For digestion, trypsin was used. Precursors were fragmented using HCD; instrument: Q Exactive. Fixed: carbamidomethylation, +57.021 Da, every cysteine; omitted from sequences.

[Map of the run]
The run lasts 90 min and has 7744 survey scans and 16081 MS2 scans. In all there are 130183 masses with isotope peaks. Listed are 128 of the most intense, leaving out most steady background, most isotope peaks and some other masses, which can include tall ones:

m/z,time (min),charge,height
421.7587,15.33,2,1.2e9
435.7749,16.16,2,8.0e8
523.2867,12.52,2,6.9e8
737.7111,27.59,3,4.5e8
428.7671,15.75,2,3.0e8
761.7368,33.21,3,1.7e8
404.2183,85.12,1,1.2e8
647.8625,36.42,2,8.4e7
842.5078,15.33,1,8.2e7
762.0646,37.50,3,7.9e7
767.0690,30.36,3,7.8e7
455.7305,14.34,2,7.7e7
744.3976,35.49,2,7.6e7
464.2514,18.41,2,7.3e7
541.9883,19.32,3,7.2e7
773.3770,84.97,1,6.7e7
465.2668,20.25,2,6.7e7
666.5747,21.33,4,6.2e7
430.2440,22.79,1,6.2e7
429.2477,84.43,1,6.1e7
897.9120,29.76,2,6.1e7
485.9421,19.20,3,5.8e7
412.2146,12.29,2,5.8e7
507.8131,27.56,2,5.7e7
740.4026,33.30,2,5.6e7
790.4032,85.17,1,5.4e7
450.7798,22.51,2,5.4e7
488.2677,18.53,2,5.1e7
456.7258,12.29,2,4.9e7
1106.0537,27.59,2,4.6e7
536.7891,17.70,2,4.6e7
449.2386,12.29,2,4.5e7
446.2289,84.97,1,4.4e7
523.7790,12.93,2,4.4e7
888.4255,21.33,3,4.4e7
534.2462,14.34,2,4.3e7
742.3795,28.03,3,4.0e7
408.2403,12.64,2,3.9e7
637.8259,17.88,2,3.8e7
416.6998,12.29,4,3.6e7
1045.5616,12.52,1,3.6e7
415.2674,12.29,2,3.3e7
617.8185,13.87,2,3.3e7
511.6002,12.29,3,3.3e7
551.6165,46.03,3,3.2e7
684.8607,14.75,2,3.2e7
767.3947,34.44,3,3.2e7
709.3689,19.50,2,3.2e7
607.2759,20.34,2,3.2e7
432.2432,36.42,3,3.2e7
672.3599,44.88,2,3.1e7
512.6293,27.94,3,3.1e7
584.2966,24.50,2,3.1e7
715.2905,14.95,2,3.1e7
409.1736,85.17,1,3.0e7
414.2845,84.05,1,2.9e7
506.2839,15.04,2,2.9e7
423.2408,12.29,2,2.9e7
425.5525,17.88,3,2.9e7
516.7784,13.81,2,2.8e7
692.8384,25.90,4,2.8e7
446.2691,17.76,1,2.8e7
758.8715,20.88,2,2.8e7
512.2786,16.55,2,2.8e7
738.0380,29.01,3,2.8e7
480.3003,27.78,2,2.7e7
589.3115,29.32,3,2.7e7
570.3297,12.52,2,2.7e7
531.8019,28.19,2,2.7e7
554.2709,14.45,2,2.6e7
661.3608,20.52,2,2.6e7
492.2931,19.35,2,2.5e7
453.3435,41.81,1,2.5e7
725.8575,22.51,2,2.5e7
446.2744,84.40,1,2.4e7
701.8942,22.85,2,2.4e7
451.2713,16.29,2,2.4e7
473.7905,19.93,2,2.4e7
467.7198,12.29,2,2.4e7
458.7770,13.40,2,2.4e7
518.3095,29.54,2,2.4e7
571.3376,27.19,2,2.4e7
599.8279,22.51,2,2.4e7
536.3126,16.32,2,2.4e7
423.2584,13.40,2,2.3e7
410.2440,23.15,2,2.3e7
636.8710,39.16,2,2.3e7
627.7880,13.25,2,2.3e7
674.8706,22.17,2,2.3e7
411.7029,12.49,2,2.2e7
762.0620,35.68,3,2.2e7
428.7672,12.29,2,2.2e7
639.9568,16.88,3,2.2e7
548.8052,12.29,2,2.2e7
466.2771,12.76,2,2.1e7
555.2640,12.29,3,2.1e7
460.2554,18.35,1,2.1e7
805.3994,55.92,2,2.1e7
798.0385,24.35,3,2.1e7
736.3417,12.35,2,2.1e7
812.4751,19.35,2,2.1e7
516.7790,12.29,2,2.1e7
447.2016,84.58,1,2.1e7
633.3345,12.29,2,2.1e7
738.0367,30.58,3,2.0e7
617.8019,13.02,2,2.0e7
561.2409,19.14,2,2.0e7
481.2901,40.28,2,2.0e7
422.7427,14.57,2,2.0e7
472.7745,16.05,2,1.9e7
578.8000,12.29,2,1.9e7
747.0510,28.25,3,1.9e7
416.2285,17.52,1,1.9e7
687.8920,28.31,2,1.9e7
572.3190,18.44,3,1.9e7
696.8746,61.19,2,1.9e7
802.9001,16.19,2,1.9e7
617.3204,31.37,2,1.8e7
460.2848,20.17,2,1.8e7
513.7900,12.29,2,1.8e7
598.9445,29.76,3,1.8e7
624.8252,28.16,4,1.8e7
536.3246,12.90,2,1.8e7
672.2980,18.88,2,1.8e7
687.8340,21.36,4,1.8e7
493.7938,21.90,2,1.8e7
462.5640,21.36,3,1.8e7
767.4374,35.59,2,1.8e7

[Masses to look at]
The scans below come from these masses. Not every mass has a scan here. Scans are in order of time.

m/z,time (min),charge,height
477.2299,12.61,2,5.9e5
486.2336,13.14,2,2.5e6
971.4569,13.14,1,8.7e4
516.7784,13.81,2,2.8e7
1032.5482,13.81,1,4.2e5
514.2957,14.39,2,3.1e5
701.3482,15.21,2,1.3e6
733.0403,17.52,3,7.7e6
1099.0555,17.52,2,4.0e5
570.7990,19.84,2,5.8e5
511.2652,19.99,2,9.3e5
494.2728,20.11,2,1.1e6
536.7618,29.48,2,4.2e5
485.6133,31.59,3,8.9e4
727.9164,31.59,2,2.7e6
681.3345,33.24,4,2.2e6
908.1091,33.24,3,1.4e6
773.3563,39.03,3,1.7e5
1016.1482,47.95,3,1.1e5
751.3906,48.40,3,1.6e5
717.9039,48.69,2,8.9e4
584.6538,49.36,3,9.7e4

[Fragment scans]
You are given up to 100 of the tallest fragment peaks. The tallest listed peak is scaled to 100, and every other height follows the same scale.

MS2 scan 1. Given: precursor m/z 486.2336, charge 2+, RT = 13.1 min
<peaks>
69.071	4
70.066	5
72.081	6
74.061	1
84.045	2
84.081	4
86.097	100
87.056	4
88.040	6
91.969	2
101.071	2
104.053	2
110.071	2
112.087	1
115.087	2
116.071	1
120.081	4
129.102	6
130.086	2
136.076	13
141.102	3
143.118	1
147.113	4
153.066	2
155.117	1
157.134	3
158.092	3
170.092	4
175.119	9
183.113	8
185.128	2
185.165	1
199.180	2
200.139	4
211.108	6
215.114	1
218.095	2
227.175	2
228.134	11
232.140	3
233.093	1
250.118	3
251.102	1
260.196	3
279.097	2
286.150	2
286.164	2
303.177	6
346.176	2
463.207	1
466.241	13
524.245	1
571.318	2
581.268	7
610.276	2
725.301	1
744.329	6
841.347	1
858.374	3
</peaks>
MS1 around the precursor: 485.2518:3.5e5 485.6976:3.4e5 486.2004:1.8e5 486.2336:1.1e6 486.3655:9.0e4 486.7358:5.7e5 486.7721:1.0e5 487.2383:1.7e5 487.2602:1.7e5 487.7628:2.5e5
Rank 1: INYDYAGR 99%
Peak assignments: [(86.10, "immonium L/I"), (87.06, "immonium N"), (88.04, "immonium D"), (112.09, "immonium R-NH3"), (136.08, "immonium Y"), (158.09, "y(1)-NH3"), (175.12, "y(1)"), (200.14, "a(2)"), (211.11, "b(2)-NH3"), (215.11, "y(2)-NH3"), (228.13, "b(2)"), (232.14, "y(2)"), (251.10, "int YD-CO"), (279.10, "int YD"), (286.15, "y(3)-NH3"), (303.18, "y(3)"), (466.24, "y(4)"), (581.27, "y(5)"), (744.33, "y(6)"), (841.35, "y(7)-NH3"), (858.37, "y(7)")]

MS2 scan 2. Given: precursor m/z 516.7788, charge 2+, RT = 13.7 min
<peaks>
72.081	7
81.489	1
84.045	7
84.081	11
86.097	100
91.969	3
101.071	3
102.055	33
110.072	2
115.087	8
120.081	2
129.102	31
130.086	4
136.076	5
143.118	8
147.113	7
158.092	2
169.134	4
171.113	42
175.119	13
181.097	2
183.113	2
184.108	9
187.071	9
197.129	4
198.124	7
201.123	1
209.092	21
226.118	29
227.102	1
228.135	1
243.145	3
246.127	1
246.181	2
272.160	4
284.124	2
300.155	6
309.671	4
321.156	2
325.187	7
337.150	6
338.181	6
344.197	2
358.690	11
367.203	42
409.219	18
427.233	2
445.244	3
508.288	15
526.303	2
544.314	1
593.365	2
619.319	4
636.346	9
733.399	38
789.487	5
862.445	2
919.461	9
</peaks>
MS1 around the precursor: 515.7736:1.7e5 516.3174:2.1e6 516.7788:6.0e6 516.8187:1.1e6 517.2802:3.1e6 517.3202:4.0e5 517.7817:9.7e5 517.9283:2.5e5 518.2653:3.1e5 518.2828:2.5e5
Rank 1: IGEPQVAYR 99%
Peak assignments: [(72.08, "immonium V"), (84.05, "immonium E-H2O"), (86.10, "immonium L/I"), (101.07, "immonium Q"), (102.06, "immonium E"), (136.08, "immonium Y"), (143.12, "a(2)"), (158.09, "y(1)-NH3"), (171.11, "b(2)"), (175.12, "y(1)"), (187.07, "int GE"), (198.12, "int PQ-CO"), (209.09, "int EP-H2O"), (226.12, "int PQ"), (227.10, "int EP"), (228.14, "int QV"), (272.16, "a(3)"), (284.12, "int GEP"), (300.16, "b(3)"), (321.16, "y(2)-NH3"), (325.19, "int PQV"), (338.18, "y(2)"), (358.69, "y(6)-NH3²⁺"), (367.20, "y(6)²⁺"), (409.22, "y(3)"), (508.29, "y(4)"), (619.32, "y(5)-NH3"), (636.35, "y(5)"), (733.40, "y(6)"), (862.45, "y(7)"), (919.46, "y(8)")]

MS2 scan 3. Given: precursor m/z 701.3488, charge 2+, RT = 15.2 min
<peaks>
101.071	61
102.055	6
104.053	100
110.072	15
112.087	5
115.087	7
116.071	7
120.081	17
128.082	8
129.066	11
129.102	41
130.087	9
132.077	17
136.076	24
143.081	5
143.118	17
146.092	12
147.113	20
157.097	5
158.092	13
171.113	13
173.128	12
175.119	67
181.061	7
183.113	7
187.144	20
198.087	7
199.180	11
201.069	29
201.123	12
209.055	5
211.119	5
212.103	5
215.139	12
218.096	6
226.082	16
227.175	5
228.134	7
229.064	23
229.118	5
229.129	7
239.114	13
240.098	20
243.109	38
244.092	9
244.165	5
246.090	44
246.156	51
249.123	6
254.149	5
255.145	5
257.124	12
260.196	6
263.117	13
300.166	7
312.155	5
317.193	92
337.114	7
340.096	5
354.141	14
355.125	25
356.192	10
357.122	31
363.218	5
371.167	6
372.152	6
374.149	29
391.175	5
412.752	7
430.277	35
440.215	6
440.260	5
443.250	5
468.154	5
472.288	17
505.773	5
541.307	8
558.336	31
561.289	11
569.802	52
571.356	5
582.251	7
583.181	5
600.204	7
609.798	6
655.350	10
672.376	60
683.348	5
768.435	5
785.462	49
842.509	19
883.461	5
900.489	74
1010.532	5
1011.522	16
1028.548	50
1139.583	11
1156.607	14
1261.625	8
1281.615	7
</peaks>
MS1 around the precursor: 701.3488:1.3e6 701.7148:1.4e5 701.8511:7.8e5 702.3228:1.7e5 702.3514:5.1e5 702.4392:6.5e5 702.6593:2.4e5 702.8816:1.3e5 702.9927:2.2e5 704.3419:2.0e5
Rank 1: MNQQDLNQIAAR 99%
Peak assignments: [(101.07, "immonium Q"), (104.05, "immonium M"), (112.09, "immonium R-NH3"), (115.09, "int AA-CO"), (143.08, "int AA"), (158.09, "y(1)-NH3"), (175.12, "y(1)"), (201.12, "int DL-CO"), (218.10, "a(2)"), (228.13, "int LN"), (229.06, "b(2)-NH3"), (229.12, "int DL"), (229.13, "y(2)-NH3"), (243.11, "int NQ"), (244.09, "int QD"), (246.09, "b(2)"), (246.16, "y(2)"), (257.12, "int QQ"), (300.17, "y(3)-NH3"), (317.19, "y(3)"), (356.19, "int LNQ"), (357.12, "b(3)-NH3"), (371.17, "int NQQ"), (372.15, "int QQD"), (374.15, "b(3)"), (430.28, "y(4)"), (505.77, "y(9)-H2O²⁺"), (541.31, "y(5)-NH3"), (558.34, "y(5)"), (569.80, "y(10)-H2O²⁺"), (600.20, "b(5)-NH3"), (655.35, "y(6)-NH3"), (672.38, "y(6)"), (768.44, "y(7)-NH3"), (785.46, "y(7)"), (883.46, "y(8)-NH3"), (900.49, "y(8)"), (1010.53, "y(9)-H2O"), (1011.52, "y(9)-NH3"), (1028.55, "y(9)"), (1139.58, "y(10)-NH3"), (1156.61, "y(10)")]

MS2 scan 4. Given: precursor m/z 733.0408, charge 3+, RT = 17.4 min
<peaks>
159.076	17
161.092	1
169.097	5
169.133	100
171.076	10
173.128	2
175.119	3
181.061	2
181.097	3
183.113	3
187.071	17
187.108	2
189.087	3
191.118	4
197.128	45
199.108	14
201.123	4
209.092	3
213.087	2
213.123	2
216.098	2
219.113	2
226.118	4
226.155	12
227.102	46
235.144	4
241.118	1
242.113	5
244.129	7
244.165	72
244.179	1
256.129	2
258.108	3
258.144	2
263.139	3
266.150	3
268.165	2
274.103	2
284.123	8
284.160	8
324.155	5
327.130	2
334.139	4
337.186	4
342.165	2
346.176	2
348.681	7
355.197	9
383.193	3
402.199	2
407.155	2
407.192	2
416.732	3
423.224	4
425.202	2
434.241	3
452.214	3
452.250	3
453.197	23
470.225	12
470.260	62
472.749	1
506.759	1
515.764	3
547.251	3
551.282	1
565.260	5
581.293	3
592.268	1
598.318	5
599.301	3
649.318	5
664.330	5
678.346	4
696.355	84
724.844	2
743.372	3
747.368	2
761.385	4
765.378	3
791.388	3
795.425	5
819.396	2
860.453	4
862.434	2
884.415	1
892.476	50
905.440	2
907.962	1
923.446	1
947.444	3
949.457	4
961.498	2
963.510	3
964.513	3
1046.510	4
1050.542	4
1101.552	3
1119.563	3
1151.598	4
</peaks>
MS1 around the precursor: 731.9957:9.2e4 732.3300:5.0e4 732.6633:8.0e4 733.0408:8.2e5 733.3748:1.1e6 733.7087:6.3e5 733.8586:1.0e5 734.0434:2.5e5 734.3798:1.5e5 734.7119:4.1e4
Rank 1: GEPVSADKYVTSAPVPEPEPK 99%
Peak assignments: [(159.08, "a(2)"), (161.09, "int TS-CO"), (169.10, "int AP"), (169.13, "int PV-CO"), (171.08, "int TS-H2O"), (173.13, "int VT-CO"), (183.11, "int VT-H2O"), (187.07, "b(2)"), (187.11, "y(3)²⁺"), (189.09, "int TS"), (197.13, "int PV"), (199.11, "int EP-CO"), (201.12, "int VT"), (209.09, "int EP-H2O"), (226.16, "y(2)-H2O"), (227.10, "int EP"), (235.14, "int YV-CO"), (244.13, "int DK"), (244.17, "y(2)"), (256.13, "a(3)"), (258.14, "int VSA"), (263.14, "int YV"), (266.15, "int PVS-H2O"), (268.17, "int APV"), (274.10, "int SAD"), (284.12, "b(3)"), (284.16, "int PVS"), (324.16, "int PEP"), (348.68, "y(6)²⁺"), (355.20, "y(3)-H2O"), (383.19, "b(4)"), (402.20, "int SADK"), (407.19, "int DKY"), (423.22, "int PVPE"), (452.21, "b(5)-H2O"), (452.25, "y(4)-H2O"), (453.20, "int PEPE"), (470.23, "b(5)"), (470.26, "y(4)"), (581.29, "y(5)-H2O"), (598.32, "int PVSADK"), (599.30, "y(5)"), (649.32, "int PVPEPE"), (678.35, "y(6)-H2O"), (696.36, "y(6)"), (791.39, "b(16)-NH3²⁺"), (795.43, "y(7)"), (892.48, "y(8)"), (907.96, "y(17)²⁺"), (947.44, "b(9)"), (963.51, "y(9)"), (964.51, "y(9) 13C"), (1046.51, "b(10)"), (1050.54, "y(10)"), (1151.60, "y(11)")]

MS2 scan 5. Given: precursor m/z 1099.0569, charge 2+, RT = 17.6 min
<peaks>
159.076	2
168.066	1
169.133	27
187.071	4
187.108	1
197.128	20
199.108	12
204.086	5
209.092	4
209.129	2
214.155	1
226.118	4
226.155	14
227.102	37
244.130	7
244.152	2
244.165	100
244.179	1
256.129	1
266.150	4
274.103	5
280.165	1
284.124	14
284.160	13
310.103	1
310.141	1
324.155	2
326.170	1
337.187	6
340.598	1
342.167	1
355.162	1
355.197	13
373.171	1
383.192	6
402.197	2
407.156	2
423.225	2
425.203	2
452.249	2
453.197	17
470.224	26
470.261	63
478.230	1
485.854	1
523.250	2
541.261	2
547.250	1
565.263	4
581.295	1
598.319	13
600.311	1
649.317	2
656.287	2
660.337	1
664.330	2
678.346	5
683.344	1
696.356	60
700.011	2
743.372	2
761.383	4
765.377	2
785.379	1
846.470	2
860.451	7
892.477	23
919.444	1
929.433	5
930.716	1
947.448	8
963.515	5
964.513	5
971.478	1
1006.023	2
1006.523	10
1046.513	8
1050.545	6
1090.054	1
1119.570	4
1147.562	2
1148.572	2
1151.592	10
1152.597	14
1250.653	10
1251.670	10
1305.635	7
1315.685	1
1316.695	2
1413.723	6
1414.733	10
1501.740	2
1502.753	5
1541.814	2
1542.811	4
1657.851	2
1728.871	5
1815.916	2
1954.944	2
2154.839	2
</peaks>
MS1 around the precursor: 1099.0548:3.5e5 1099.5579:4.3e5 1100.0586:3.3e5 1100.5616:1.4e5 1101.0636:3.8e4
The same neutral mass as scan 4, at another charge and at about the same time. The peaks in common include that scan's b(10), y(2), y(4), y(6), y(8), y(9), y(10) and y(11).
Rank 1: GEPVSADKYVTSAPVPEPEPK 99%
Peak assignments: [(159.08, "a(2)"), (169.13, "int PV-CO"), (187.07, "b(2)"), (187.11, "int VS"), (197.13, "int PV"), (199.11, "int EP-CO"), (209.09, "int EP-H2O"), (226.16, "y(2)-H2O"), (227.10, "int EP"), (244.13, "int DK"), (244.17, "y(2)"), (256.13, "a(3)"), (266.15, "int PVS-H2O"), (274.10, "int SAD"), (284.12, "b(3)"), (284.16, "int PVS"), (324.16, "int PEP"), (326.17, "int EPV"), (355.20, "y(3)-H2O"), (373.17, "int VSAD"), (383.19, "b(4)"), (402.20, "int SADK"), (423.23, "int PVPE"), (452.25, "y(4)-H2O"), (453.20, "int PEPE"), (470.22, "b(5)"), (470.26, "y(4)"), (478.23, "int ADKY"), (523.25, "b(6)-H2O"), (541.26, "b(6)"), (581.30, "y(5)-H2O"), (598.32, "int PVSADK"), (649.32, "int PVPEPE"), (656.29, "b(7)"), (678.35, "y(6)-H2O"), (696.36, "y(6)"), (892.48, "y(8)"), (929.43, "b(9)-H2O"), (947.45, "b(9)"), (963.52, "y(9)"), (964.51, "y(9) 13C"), (1006.02, "y(19)²⁺"), (1046.51, "b(10)"), (1050.55, "y(10)"), (1090.05, "prec-H2O²⁺"), (1119.57, "a(11)"), (1147.56, "b(11)"), (1148.57, "b(11) 13C"), (1151.59, "y(11)"), (1152.60, "y(11) 13C"), (1250.65, "y(12)"), (1305.64, "b(13)"), (1413.72, "y(13)"), (1414.73, "y(13) 13C"), (1501.74, "b(15)"), (1541.81, "y(14)")]

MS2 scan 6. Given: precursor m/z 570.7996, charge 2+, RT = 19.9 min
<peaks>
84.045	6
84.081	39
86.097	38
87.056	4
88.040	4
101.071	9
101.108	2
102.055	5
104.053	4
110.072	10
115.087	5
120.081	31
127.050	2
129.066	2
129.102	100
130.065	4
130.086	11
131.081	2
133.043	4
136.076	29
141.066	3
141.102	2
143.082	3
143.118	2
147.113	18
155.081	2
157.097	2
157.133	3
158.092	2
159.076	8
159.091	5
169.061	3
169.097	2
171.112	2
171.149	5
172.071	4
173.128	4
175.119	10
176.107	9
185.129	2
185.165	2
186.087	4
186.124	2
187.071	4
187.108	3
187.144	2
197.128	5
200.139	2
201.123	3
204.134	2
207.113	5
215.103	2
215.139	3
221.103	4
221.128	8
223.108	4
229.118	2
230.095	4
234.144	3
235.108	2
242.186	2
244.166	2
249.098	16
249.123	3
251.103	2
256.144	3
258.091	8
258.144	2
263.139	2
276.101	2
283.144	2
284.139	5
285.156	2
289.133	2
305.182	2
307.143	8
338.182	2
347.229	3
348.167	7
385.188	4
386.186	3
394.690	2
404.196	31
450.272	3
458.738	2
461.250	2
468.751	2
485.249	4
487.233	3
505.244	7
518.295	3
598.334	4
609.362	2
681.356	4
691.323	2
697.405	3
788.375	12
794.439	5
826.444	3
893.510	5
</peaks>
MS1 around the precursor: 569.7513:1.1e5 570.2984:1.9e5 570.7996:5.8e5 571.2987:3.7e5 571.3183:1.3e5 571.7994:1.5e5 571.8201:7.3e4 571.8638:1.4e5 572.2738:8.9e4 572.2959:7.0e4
Rank 1: [-17.0265]-QLKPWTPCK 99%
Peak assignments: [(84.05, "a(1)"), (84.08, "immonium K-NH3"), (86.10, "immonium L/I"), (101.07, "immonium Q"), (101.11, "immonium K"), (129.10, "y(1)-H2O"), (130.09, "y(1)-NH3"), (133.04, "immonium C(cam)"), (147.11, "y(1)"), (159.09, "immonium W"), (197.13, "a(2)"), (207.11, "b(2)-H2O"), (289.13, "y(2)-H2O"), (307.14, "y(2)"), (385.19, "int PWT"), (386.19, "y(3)-H2O"), (394.69, "y(6)²⁺"), (404.20, "y(3)"), (450.27, "b(4)"), (458.74, "y(7)²⁺"), (487.23, "y(4)-H2O"), (505.24, "y(4)"), (691.32, "y(5)"), (788.38, "y(6)")]

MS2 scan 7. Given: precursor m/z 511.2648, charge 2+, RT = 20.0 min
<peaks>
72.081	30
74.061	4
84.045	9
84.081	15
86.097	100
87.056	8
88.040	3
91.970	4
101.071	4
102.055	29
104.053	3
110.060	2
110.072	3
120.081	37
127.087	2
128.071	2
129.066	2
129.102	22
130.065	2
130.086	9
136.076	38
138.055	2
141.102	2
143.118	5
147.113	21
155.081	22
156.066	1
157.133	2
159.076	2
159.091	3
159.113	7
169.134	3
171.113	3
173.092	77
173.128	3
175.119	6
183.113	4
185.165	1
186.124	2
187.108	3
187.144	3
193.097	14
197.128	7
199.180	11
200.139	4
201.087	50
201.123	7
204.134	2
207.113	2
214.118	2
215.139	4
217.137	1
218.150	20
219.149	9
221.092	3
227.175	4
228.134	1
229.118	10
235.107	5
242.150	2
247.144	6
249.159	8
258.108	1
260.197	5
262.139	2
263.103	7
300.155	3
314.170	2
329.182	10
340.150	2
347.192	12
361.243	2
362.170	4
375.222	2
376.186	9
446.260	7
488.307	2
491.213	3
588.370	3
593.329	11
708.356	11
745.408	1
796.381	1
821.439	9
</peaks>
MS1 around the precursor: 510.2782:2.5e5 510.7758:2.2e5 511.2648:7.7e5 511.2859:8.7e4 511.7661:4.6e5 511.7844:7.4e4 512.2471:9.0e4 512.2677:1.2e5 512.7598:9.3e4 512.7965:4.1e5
Rank 1: AEIDFVEAK 50%; AEIDFVAEK 25%
Peak assignments, assuming the first: [(72.08, "immonium V"), (84.05, "immonium E-H2O"), (84.08, "immonium K-NH3"), (86.10, "immonium L/I"), (88.04, "immonium D"), (102.06, "immonium E"), (120.08, "immonium F"), (129.10, "y(1)-H2O"), (130.09, "y(1)-NH3"), (147.11, "y(1)"), (173.09, "a(2)"), (200.14, "y(2)-H2O"), (201.09, "b(2)"), (201.12, "y(2)-NH3"), (218.15, "y(2)"), (219.15, "int FV-CO"), (229.12, "int ID"), (235.11, "int DF-CO"), (247.14, "int FV"), (263.10, "int DF"), (300.16, "int VEA"), (314.17, "b(3)"), (329.18, "y(3)-H2O"), (347.19, "y(3)"), (362.17, "int DFV"), (376.19, "int IDF"), (446.26, "y(4)"), (491.21, "int DFVE"), (593.33, "y(5)"), (708.36, "y(6)"), (821.44, "y(7)")]

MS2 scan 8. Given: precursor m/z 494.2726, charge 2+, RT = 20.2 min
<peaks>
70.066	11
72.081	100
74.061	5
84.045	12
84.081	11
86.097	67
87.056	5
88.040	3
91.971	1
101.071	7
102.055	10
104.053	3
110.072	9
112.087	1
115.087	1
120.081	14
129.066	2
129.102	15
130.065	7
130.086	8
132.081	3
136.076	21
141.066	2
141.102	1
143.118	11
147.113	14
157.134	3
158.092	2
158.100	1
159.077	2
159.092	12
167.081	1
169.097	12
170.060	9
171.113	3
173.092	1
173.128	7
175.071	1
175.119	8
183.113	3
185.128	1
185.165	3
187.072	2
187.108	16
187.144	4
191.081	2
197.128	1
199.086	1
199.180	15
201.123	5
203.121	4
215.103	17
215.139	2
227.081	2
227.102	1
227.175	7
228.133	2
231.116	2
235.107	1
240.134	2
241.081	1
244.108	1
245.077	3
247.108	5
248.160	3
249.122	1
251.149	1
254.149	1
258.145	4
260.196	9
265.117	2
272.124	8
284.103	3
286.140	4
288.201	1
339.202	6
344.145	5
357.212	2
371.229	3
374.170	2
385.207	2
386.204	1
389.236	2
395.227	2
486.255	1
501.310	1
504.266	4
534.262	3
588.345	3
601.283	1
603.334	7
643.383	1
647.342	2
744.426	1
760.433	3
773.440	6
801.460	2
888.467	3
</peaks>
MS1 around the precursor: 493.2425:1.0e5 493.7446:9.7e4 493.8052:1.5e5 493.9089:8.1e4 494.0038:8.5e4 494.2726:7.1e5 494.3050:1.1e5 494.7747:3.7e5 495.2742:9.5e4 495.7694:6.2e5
Rank 1: WGGVSNVLR 99%
Peak assignments: [(72.08, "immonium V"), (86.10, "immonium L/I"), (87.06, "immonium N"), (112.09, "immonium R-NH3"), (158.09, "y(1)-NH3"), (159.09, "immonium W"), (175.12, "y(1)"), (244.11, "b(2)"), (288.20, "y(2)"), (501.31, "y(4)"), (588.35, "y(5)"), (601.28, "b(6)"), (744.43, "y(7)"), (801.46, "y(8)")]

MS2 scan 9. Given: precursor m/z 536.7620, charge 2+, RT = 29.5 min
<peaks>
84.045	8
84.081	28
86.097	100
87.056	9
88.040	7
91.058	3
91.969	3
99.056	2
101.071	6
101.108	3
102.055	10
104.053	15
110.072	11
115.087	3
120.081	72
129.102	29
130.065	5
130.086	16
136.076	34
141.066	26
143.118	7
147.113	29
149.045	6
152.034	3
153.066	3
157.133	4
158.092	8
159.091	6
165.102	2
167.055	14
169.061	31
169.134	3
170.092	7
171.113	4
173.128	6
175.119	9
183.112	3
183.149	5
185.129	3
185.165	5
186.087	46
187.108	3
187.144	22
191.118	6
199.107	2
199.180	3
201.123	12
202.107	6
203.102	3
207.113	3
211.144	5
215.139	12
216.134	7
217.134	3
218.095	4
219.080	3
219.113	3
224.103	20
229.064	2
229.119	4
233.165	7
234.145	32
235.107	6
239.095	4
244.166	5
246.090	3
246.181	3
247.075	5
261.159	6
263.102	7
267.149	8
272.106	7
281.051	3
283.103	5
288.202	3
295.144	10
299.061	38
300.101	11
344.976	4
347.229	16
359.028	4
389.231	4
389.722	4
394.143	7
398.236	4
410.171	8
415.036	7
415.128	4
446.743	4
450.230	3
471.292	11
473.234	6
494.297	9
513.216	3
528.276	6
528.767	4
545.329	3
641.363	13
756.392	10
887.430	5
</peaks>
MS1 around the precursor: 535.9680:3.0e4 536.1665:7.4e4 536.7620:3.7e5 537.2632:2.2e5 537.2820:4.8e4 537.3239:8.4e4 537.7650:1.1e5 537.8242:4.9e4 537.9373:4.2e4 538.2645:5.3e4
Rank 1: ANMDFFLSK 99%
Peak assignments: [(84.08, "immonium K-NH3"), (86.10, "immonium L/I"), (87.06, "immonium N"), (88.04, "immonium D"), (101.11, "immonium K"), (104.05, "immonium M"), (120.08, "immonium F"), (129.10, "y(1)-H2O"), (130.09, "y(1)-NH3"), (147.11, "y(1)"), (158.09, "a(2)"), (169.06, "b(2)-NH3"), (173.13, "int LS-CO"), (183.11, "int LS-H2O"), (186.09, "b(2)"), (201.12, "int LS"), (216.13, "y(2)-H2O"), (218.10, "int NM-CO"), (219.08, "int MD-CO"), (233.17, "int FL-CO"), (234.15, "y(2)"), (235.11, "int DF-CO"), (246.09, "int NM"), (247.08, "int MD"), (261.16, "int FL"), (263.10, "int DF"), (267.15, "int FF-CO"), (295.14, "int FF"), (300.10, "b(3)-NH3"), (347.23, "y(3)"), (394.14, "int MDF"), (410.17, "int DFF"), (415.13, "b(4)-NH3"), (494.30, "y(4)"), (641.36, "y(5)"), (756.39, "y(6)"), (887.43, "y(7)")]

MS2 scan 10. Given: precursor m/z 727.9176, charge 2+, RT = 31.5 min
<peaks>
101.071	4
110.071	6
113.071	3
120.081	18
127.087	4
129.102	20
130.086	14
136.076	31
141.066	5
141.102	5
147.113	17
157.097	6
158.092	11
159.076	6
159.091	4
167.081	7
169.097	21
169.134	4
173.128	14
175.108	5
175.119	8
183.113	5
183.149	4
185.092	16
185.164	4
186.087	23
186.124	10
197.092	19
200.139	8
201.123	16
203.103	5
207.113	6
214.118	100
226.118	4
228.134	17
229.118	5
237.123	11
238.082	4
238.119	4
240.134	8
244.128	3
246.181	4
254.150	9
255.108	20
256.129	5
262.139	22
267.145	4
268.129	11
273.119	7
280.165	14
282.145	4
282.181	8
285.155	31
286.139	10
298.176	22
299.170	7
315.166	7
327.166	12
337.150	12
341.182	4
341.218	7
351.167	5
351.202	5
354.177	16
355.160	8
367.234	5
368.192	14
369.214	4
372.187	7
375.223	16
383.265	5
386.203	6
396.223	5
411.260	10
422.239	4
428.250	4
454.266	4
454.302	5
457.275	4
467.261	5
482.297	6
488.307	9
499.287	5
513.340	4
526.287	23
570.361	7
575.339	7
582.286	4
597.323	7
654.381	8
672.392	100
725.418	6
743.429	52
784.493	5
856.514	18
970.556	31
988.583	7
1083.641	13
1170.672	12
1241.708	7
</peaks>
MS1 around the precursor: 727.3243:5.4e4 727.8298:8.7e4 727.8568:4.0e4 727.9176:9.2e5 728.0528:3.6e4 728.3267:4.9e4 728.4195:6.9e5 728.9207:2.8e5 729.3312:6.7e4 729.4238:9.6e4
Rank 1: VNASLNLAPSLLDK 99%
Peak assignments: [(129.10, "y(1)-H2O"), (130.09, "y(1)-NH3"), (141.07, "int AS-H2O"), (141.10, "int AP-CO"), (147.11, "y(1)"), (157.10, "int PS-CO"), (158.09, "int NA-CO"), (159.08, "int AS"), (167.08, "int PS-H2O"), (169.10, "int AP"), (173.13, "int SL-CO"), (183.11, "int SL-H2O"), (185.09, "int PS"), (186.09, "int NA"), (186.12, "a(2)"), (197.09, "b(2)-NH3"), (200.14, "int LN-CO"), (201.12, "int SL"), (214.12, "b(2)"), (228.13, "int LN"), (229.12, "int LD"), (238.12, "int APS-H2O"), (244.13, "y(2)-H2O"), (255.11, "int NAS-H2O"), (256.13, "int APS"), (262.14, "y(2)"), (267.15, "b(3)-H2O"), (268.13, "b(3)-NH3"), (273.12, "int NAS"), (280.17, "int PSL-H2O"), (282.18, "int LAP"), (285.16, "b(3)"), (298.18, "int PSL"), (299.17, "int NLA"), (315.17, "int SLN"), (341.22, "int LNL"), (354.18, "b(4)-H2O"), (355.16, "b(4)-NH3"), (369.21, "int LAPS"), (372.19, "b(4)"), (375.22, "y(3)"), (386.20, "int NASL"), (396.22, "int NLAP"), (411.26, "int PSLL"), (428.25, "int SLNL"), (467.26, "b(5)-H2O"), (488.31, "y(4)"), (526.29, "int PSLLD"), (575.34, "y(5)"), (582.29, "b(6)-NH3"), (654.38, "y(6)-H2O"), (672.39, "y(6)"), (725.42, "y(7)-H2O"), (743.43, "y(7)"), (856.51, "y(8)"), (970.56, "y(9)"), (1083.64, "y(10)"), (1170.67, "y(11)"), (1241.71, "y(12)")]

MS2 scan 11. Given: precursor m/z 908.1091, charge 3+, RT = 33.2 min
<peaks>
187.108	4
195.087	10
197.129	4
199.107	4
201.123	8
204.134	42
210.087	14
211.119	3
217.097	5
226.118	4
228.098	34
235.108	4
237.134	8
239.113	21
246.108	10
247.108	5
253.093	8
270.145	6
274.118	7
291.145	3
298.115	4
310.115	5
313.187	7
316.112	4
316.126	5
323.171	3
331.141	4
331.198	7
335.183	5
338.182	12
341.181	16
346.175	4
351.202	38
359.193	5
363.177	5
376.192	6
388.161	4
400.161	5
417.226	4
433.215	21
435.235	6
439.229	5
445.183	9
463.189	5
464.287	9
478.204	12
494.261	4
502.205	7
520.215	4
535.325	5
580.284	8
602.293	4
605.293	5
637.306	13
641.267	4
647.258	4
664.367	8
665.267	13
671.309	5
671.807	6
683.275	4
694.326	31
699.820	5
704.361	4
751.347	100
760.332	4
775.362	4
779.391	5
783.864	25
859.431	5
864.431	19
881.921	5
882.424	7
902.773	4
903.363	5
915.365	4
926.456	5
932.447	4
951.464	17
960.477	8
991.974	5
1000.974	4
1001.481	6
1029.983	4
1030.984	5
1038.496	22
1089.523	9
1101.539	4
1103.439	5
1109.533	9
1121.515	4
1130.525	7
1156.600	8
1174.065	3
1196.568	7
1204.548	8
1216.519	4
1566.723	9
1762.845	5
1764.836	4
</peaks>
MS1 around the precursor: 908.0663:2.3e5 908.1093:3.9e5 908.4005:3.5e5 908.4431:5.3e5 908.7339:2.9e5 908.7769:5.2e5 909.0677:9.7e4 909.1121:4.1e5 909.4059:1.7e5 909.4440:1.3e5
Rank 1: ASSLYTVHTPVPAGHDYFDEALFGK 99%
Peak assignments: [(187.11, "y(2)-NH3"), (204.13, "y(2)"), (226.12, "int PAG"), (228.10, "b(3)-H2O"), (246.11, "b(3)"), (310.12, "int GHD"), (316.11, "int DEA"), (331.20, "a(4)"), (338.18, "int TVH"), (341.18, "b(4)-H2O"), (351.20, "y(3)"), (359.19, "b(4)"), (363.18, "int PAGH"), (435.24, "int VHTP"), (439.23, "int TVHT"), (464.29, "y(4)"), (478.20, "int PAGHD"), (535.33, "y(5)"), (605.29, "b(6)-H2O"), (641.27, "int PAGHDY"), (664.37, "y(6)"), (671.31, "y(11)²⁺"), (671.81, "y(11)²⁺ 13C"), (699.82, "y(12)²⁺"), (704.36, "b(7)-H2O"), (779.39, "y(7)"), (783.86, "y(14)²⁺"), (859.43, "b(8)"), (881.92, "y(16)²⁺"), (882.42, "y(16)²⁺ 13C"), (926.46, "y(8)"), (932.45, "y(17)²⁺"), (960.48, "b(9)"), (991.97, "y(18)-H2O²⁺"), (1000.97, "y(18)²⁺"), (1001.48, "y(18)²⁺ 13C"), (1029.98, "b(19)²⁺"), (1089.52, "y(9)"), (1156.60, "b(11)"), (1174.07, "y(21)-NH3²⁺"), (1204.55, "y(10)"), (1566.72, "y(14)"), (1762.85, "y(16)")]

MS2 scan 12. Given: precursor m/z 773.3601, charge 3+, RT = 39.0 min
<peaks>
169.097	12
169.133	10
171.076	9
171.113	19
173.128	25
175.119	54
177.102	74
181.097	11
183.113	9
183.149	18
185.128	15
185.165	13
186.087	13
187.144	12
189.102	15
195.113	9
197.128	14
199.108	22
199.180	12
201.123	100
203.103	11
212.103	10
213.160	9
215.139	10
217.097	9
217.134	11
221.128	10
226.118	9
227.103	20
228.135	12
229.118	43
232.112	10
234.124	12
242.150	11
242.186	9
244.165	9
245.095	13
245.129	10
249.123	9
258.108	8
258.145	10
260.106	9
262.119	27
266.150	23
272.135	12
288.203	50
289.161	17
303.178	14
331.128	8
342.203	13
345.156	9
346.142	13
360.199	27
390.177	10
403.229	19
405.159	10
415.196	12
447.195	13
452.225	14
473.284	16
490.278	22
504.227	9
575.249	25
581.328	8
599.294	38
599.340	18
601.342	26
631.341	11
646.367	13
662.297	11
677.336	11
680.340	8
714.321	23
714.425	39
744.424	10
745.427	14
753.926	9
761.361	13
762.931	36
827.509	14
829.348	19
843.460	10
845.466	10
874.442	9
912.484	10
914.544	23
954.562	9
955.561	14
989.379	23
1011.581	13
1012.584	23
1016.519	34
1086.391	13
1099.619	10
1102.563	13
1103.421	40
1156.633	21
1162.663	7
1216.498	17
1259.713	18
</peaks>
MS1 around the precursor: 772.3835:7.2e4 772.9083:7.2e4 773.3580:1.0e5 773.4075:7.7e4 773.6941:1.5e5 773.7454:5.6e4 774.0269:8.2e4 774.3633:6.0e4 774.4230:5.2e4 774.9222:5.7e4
Rank 1: DIIKEPFCVINCDDFYNR 99%
Peak assignments: [(175.12, "y(1)"), (201.12, "a(2)"), (229.12, "b(2)"), (272.14, "y(2)-NH3"), (289.16, "y(2)"), (342.20, "b(3)"), (405.16, "int PFC"), (452.23, "y(3)"), (504.23, "int PFCV"), (581.33, "b(5)-H2O"), (599.29, "y(4)"), (599.34, "b(5)"), (714.32, "y(5)"), (829.35, "y(6)"), (843.46, "b(7)"), (989.38, "y(7)"), (1086.39, "y(8)-NH3"), (1102.56, "b(9)"), (1103.42, "y(8)"), (1216.50, "y(9)")]

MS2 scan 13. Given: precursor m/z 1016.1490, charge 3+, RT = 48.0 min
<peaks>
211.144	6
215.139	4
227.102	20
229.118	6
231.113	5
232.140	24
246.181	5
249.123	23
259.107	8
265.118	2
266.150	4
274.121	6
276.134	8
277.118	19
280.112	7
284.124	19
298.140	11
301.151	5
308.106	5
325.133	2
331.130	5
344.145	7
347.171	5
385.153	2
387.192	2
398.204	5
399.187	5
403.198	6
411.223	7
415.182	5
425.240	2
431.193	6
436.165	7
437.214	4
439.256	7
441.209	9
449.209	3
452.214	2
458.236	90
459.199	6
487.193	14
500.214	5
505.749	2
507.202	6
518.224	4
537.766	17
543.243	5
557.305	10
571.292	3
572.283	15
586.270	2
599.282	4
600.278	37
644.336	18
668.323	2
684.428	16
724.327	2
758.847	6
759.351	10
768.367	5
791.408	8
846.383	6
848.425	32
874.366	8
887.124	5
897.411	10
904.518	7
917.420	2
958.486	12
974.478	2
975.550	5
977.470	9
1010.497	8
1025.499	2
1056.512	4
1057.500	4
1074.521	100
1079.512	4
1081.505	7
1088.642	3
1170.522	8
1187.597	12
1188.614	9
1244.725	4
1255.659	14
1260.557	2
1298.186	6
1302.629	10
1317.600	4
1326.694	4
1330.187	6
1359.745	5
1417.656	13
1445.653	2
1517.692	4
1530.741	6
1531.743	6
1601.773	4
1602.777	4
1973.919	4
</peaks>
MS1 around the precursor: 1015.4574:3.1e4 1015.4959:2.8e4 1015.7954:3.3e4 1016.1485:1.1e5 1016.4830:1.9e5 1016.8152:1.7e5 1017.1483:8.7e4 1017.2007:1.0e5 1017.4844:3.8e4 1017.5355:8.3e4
Rank 1: YEGHIPAELCFQALDDLPEGFSVPEGR 99%
Peak assignments: [(211.14, "int IP"), (227.10, "int PE"), (229.12, "int LD"), (232.14, "y(2)"), (265.12, "a(2)"), (274.12, "int LC"), (276.13, "int FQ"), (280.11, "int CF-CO"), (284.12, "int PEG"), (298.14, "int PAE"), (308.11, "int CF"), (344.15, "int LDD"), (347.17, "int FQA"), (411.22, "int IPAE"), (415.18, "int ALDD"), (431.19, "int PEGF"), (436.17, "int CFQ"), (437.21, "int EGHI"), (441.21, "y(4)-NH3"), (449.21, "b(8)²⁺"), (458.24, "y(4)"), (459.20, "a(4)"), (487.19, "b(4)"), (505.75, "b(9)²⁺"), (507.20, "int CFQA"), (518.22, "int PEGFS"), (537.77, "y(10)²⁺"), (557.31, "y(5)"), (572.28, "a(5)"), (600.28, "b(5)"), (644.34, "y(6)"), (758.85, "b(13)²⁺"), (759.35, "b(13)²⁺ 13C"), (768.37, "b(7)"), (791.41, "y(7)"), (848.43, "y(8)"), (897.41, "b(8)"), (977.47, "y(9)"), (1010.50, "b(9)"), (1056.51, "y(10)-H2O"), (1057.50, "y(10)-NH3"), (1074.52, "y(10)"), (1170.52, "b(10)"), (1187.60, "y(11)"), (1302.63, "y(12)"), (1317.60, "b(11)"), (1417.66, "y(13)"), (1445.65, "b(12)"), (1530.74, "y(14)"), (1531.74, "y(14) 13C"), (1601.77, "y(15)"), (1602.78, "y(15) 13C")]

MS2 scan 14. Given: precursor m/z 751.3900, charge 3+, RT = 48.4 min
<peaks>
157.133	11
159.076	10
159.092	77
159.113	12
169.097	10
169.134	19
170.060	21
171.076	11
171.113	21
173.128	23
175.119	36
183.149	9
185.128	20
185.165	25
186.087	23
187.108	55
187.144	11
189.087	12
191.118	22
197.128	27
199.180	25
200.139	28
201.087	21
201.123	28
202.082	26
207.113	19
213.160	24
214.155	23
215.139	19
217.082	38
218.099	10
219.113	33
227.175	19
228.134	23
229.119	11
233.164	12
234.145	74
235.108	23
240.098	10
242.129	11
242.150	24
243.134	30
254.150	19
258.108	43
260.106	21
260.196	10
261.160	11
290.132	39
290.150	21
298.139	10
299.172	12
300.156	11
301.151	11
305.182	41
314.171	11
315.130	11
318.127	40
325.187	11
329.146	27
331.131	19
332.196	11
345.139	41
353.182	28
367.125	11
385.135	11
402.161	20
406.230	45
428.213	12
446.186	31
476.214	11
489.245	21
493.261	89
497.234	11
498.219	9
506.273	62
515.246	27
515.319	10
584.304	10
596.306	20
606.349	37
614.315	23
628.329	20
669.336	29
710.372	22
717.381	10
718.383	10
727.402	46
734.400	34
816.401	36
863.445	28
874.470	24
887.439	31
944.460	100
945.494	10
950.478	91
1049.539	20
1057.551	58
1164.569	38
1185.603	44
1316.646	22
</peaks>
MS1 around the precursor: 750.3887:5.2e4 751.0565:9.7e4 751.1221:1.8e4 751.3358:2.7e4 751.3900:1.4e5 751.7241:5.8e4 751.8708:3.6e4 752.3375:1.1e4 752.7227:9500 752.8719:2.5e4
Rank 1: VSNAELLFAAADVSEQISTASK via the M+1 peak 99%
Peak assignments: [(159.11, "a(2)"), (169.10, "b(2)-H2O"), (187.11, "b(2)"), (234.15, "y(2)"), (258.11, "int AAD"), (290.15, "int FAA"), (301.15, "b(3)"), (305.18, "y(3)"), (314.17, "int AEL"), (315.13, "int NAE"), (329.15, "int AAAD"), (332.20, "int LFA"), (345.14, "int SEQ"), (402.16, "int SNAE"), (406.23, "y(4)"), (428.21, "int NAEL"), (493.26, "y(5)"), (596.31, "b(6)-H2O"), (606.35, "y(6)"), (614.32, "b(6)"), (710.37, "b(7)-NH3"), (717.38, "y(7)-NH3"), (718.38, "y(7)-NH3 13C"), (727.40, "b(7)"), (734.40, "y(7)"), (863.45, "y(8)"), (874.47, "b(8)"), (945.49, "b(9)"), (950.48, "y(9)"), (1049.54, "y(10)"), (1164.57, "y(11)")]

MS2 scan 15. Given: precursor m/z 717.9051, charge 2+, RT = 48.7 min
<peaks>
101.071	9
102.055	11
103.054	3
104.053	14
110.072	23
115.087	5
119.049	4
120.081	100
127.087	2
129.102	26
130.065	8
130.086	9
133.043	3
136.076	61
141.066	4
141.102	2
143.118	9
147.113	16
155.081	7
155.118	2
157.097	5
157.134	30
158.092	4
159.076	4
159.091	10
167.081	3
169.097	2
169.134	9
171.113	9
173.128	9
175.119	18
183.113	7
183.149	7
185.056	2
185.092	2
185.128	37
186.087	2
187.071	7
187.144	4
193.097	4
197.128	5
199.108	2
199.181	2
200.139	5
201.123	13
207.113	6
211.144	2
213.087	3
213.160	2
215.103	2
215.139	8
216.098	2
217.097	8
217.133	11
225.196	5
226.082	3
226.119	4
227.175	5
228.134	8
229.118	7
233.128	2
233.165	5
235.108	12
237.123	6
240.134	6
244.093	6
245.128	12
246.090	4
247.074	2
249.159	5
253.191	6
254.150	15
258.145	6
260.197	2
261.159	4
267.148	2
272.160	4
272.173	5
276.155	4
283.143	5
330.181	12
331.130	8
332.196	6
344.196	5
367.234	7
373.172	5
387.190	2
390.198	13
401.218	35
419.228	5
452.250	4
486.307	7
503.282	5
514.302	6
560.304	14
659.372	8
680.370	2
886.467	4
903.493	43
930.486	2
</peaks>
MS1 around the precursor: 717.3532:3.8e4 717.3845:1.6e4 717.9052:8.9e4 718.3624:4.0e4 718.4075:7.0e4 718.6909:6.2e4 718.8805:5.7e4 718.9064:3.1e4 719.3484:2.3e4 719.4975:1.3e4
Rank 1: ALFSIPFVGINEK 99%
Peak assignments: [(102.06, "immonium E"), (120.08, "immonium F"), (129.10, "y(1)-H2O"), (130.09, "y(1)-NH3"), (147.11, "y(1)"), (157.13, "a(2)"), (185.13, "b(2)"), (258.15, "y(2)-H2O"), (276.16, "y(2)"), (332.20, "b(3)"), (344.20, "int PFV"), (373.17, "y(3)-NH3"), (390.20, "y(3)"), (401.22, "b(4)-H2O"), (419.23, "b(4)"), (452.25, "y(8)²⁺"), (503.28, "y(4)"), (514.30, "b(5)-H2O"), (560.30, "y(5)"), (659.37, "y(6)"), (886.47, "y(8)-NH3"), (903.49, "y(8)")]

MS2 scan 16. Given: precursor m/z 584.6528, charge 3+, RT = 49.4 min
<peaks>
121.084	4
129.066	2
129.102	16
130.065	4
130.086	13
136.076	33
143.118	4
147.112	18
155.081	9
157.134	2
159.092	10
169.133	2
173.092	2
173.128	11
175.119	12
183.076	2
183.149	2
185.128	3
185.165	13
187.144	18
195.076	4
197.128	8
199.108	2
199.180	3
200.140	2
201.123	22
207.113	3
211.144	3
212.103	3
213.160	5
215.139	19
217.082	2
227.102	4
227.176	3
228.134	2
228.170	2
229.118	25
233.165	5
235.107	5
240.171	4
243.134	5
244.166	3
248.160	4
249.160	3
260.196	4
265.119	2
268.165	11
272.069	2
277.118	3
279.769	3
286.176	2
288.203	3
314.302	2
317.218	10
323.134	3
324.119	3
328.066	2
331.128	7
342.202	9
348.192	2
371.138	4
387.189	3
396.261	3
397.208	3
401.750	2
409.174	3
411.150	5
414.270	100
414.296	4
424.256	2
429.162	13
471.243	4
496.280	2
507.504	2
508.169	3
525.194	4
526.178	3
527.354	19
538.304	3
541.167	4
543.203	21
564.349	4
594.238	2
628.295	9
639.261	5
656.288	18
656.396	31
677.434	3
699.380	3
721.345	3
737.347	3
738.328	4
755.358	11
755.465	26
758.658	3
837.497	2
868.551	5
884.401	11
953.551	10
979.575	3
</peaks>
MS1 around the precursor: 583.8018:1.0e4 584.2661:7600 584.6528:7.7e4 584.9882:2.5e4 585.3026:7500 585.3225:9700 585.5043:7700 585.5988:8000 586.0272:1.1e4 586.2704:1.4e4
Rank 1: NPESDLVEIVEIPGLK 99%
Peak assignments: [(129.10, "y(1)-H2O"), (130.09, "y(1)-NH3"), (147.11, "y(1)"), (155.08, "int PG"), (183.15, "int IP-CO"), (185.17, "int LV-CO"), (195.08, "b(2)-NH3"), (199.11, "int PE-CO"), (201.12, "int DL-CO"), (211.14, "int IP"), (212.10, "b(2)"), (213.16, "int LV"), (215.14, "int EI-CO"), (217.08, "int ES"), (227.10, "int PE"), (229.12, "int DL"), (243.13, "int EI"), (260.20, "y(2)"), (268.17, "int IPG"), (317.22, "y(3)"), (323.13, "b(3)-H2O"), (324.12, "b(3)-NH3"), (342.20, "int LVE"), (396.26, "y(4)-H2O"), (397.21, "int EIPG"), (411.15, "b(4)-NH3"), (414.27, "y(4)"), (429.16, "int PESD"), (471.24, "int EIVE"), (525.19, "b(5)-H2O"), (526.18, "b(5)-NH3"), (527.35, "y(5)"), (543.20, "b(5)"), (628.30, "a(6)"), (639.26, "b(6)-NH3"), (656.29, "b(6)"), (656.40, "y(6)"), (737.35, "b(7)-H2O"), (738.33, "b(7)-NH3"), (755.36, "b(7)"), (755.47, "y(7)"), (868.55, "y(8)"), (884.40, "b(8)"), (979.58, "y(9)-H2O")]

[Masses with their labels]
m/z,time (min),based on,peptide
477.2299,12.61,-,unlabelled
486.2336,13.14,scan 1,INYDYAGR
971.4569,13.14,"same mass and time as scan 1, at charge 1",INYDYAGR
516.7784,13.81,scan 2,IGEPQVAYR
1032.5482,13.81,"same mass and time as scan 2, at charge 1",IGEPQVAYR
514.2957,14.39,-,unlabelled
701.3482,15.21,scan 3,MNQQDLNQIAAR
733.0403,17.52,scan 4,GEPVSADKYVTSAPVPEPEPK
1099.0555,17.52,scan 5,GEPVSADKYVTSAPVPEPEPK
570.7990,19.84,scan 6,[-17.0265]-QLKPWTPCK
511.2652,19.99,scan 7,AEIDFVEAK (only a guess)
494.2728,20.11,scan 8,WGGVSNVLR
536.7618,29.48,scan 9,ANMDFFLSK
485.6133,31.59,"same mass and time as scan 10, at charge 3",VNASLNLAPSLLDK
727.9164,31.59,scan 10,VNASLNLAPSLLDK
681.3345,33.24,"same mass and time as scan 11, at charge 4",ASSLYTVHTPVPAGHDYFDEALFGK
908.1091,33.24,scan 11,ASSLYTVHTPVPAGHDYFDEALFGK
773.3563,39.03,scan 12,DIIKEPFCVINCDDFYNR
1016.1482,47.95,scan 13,YEGHIPAELCFQALDDLPEGFSVPEGR
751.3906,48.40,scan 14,VSNAELLFAAADVSEQISTASK via the M+1 peak
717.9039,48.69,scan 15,ALFSIPFVGINEK
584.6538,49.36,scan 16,NPESDLVEIVEIPGLK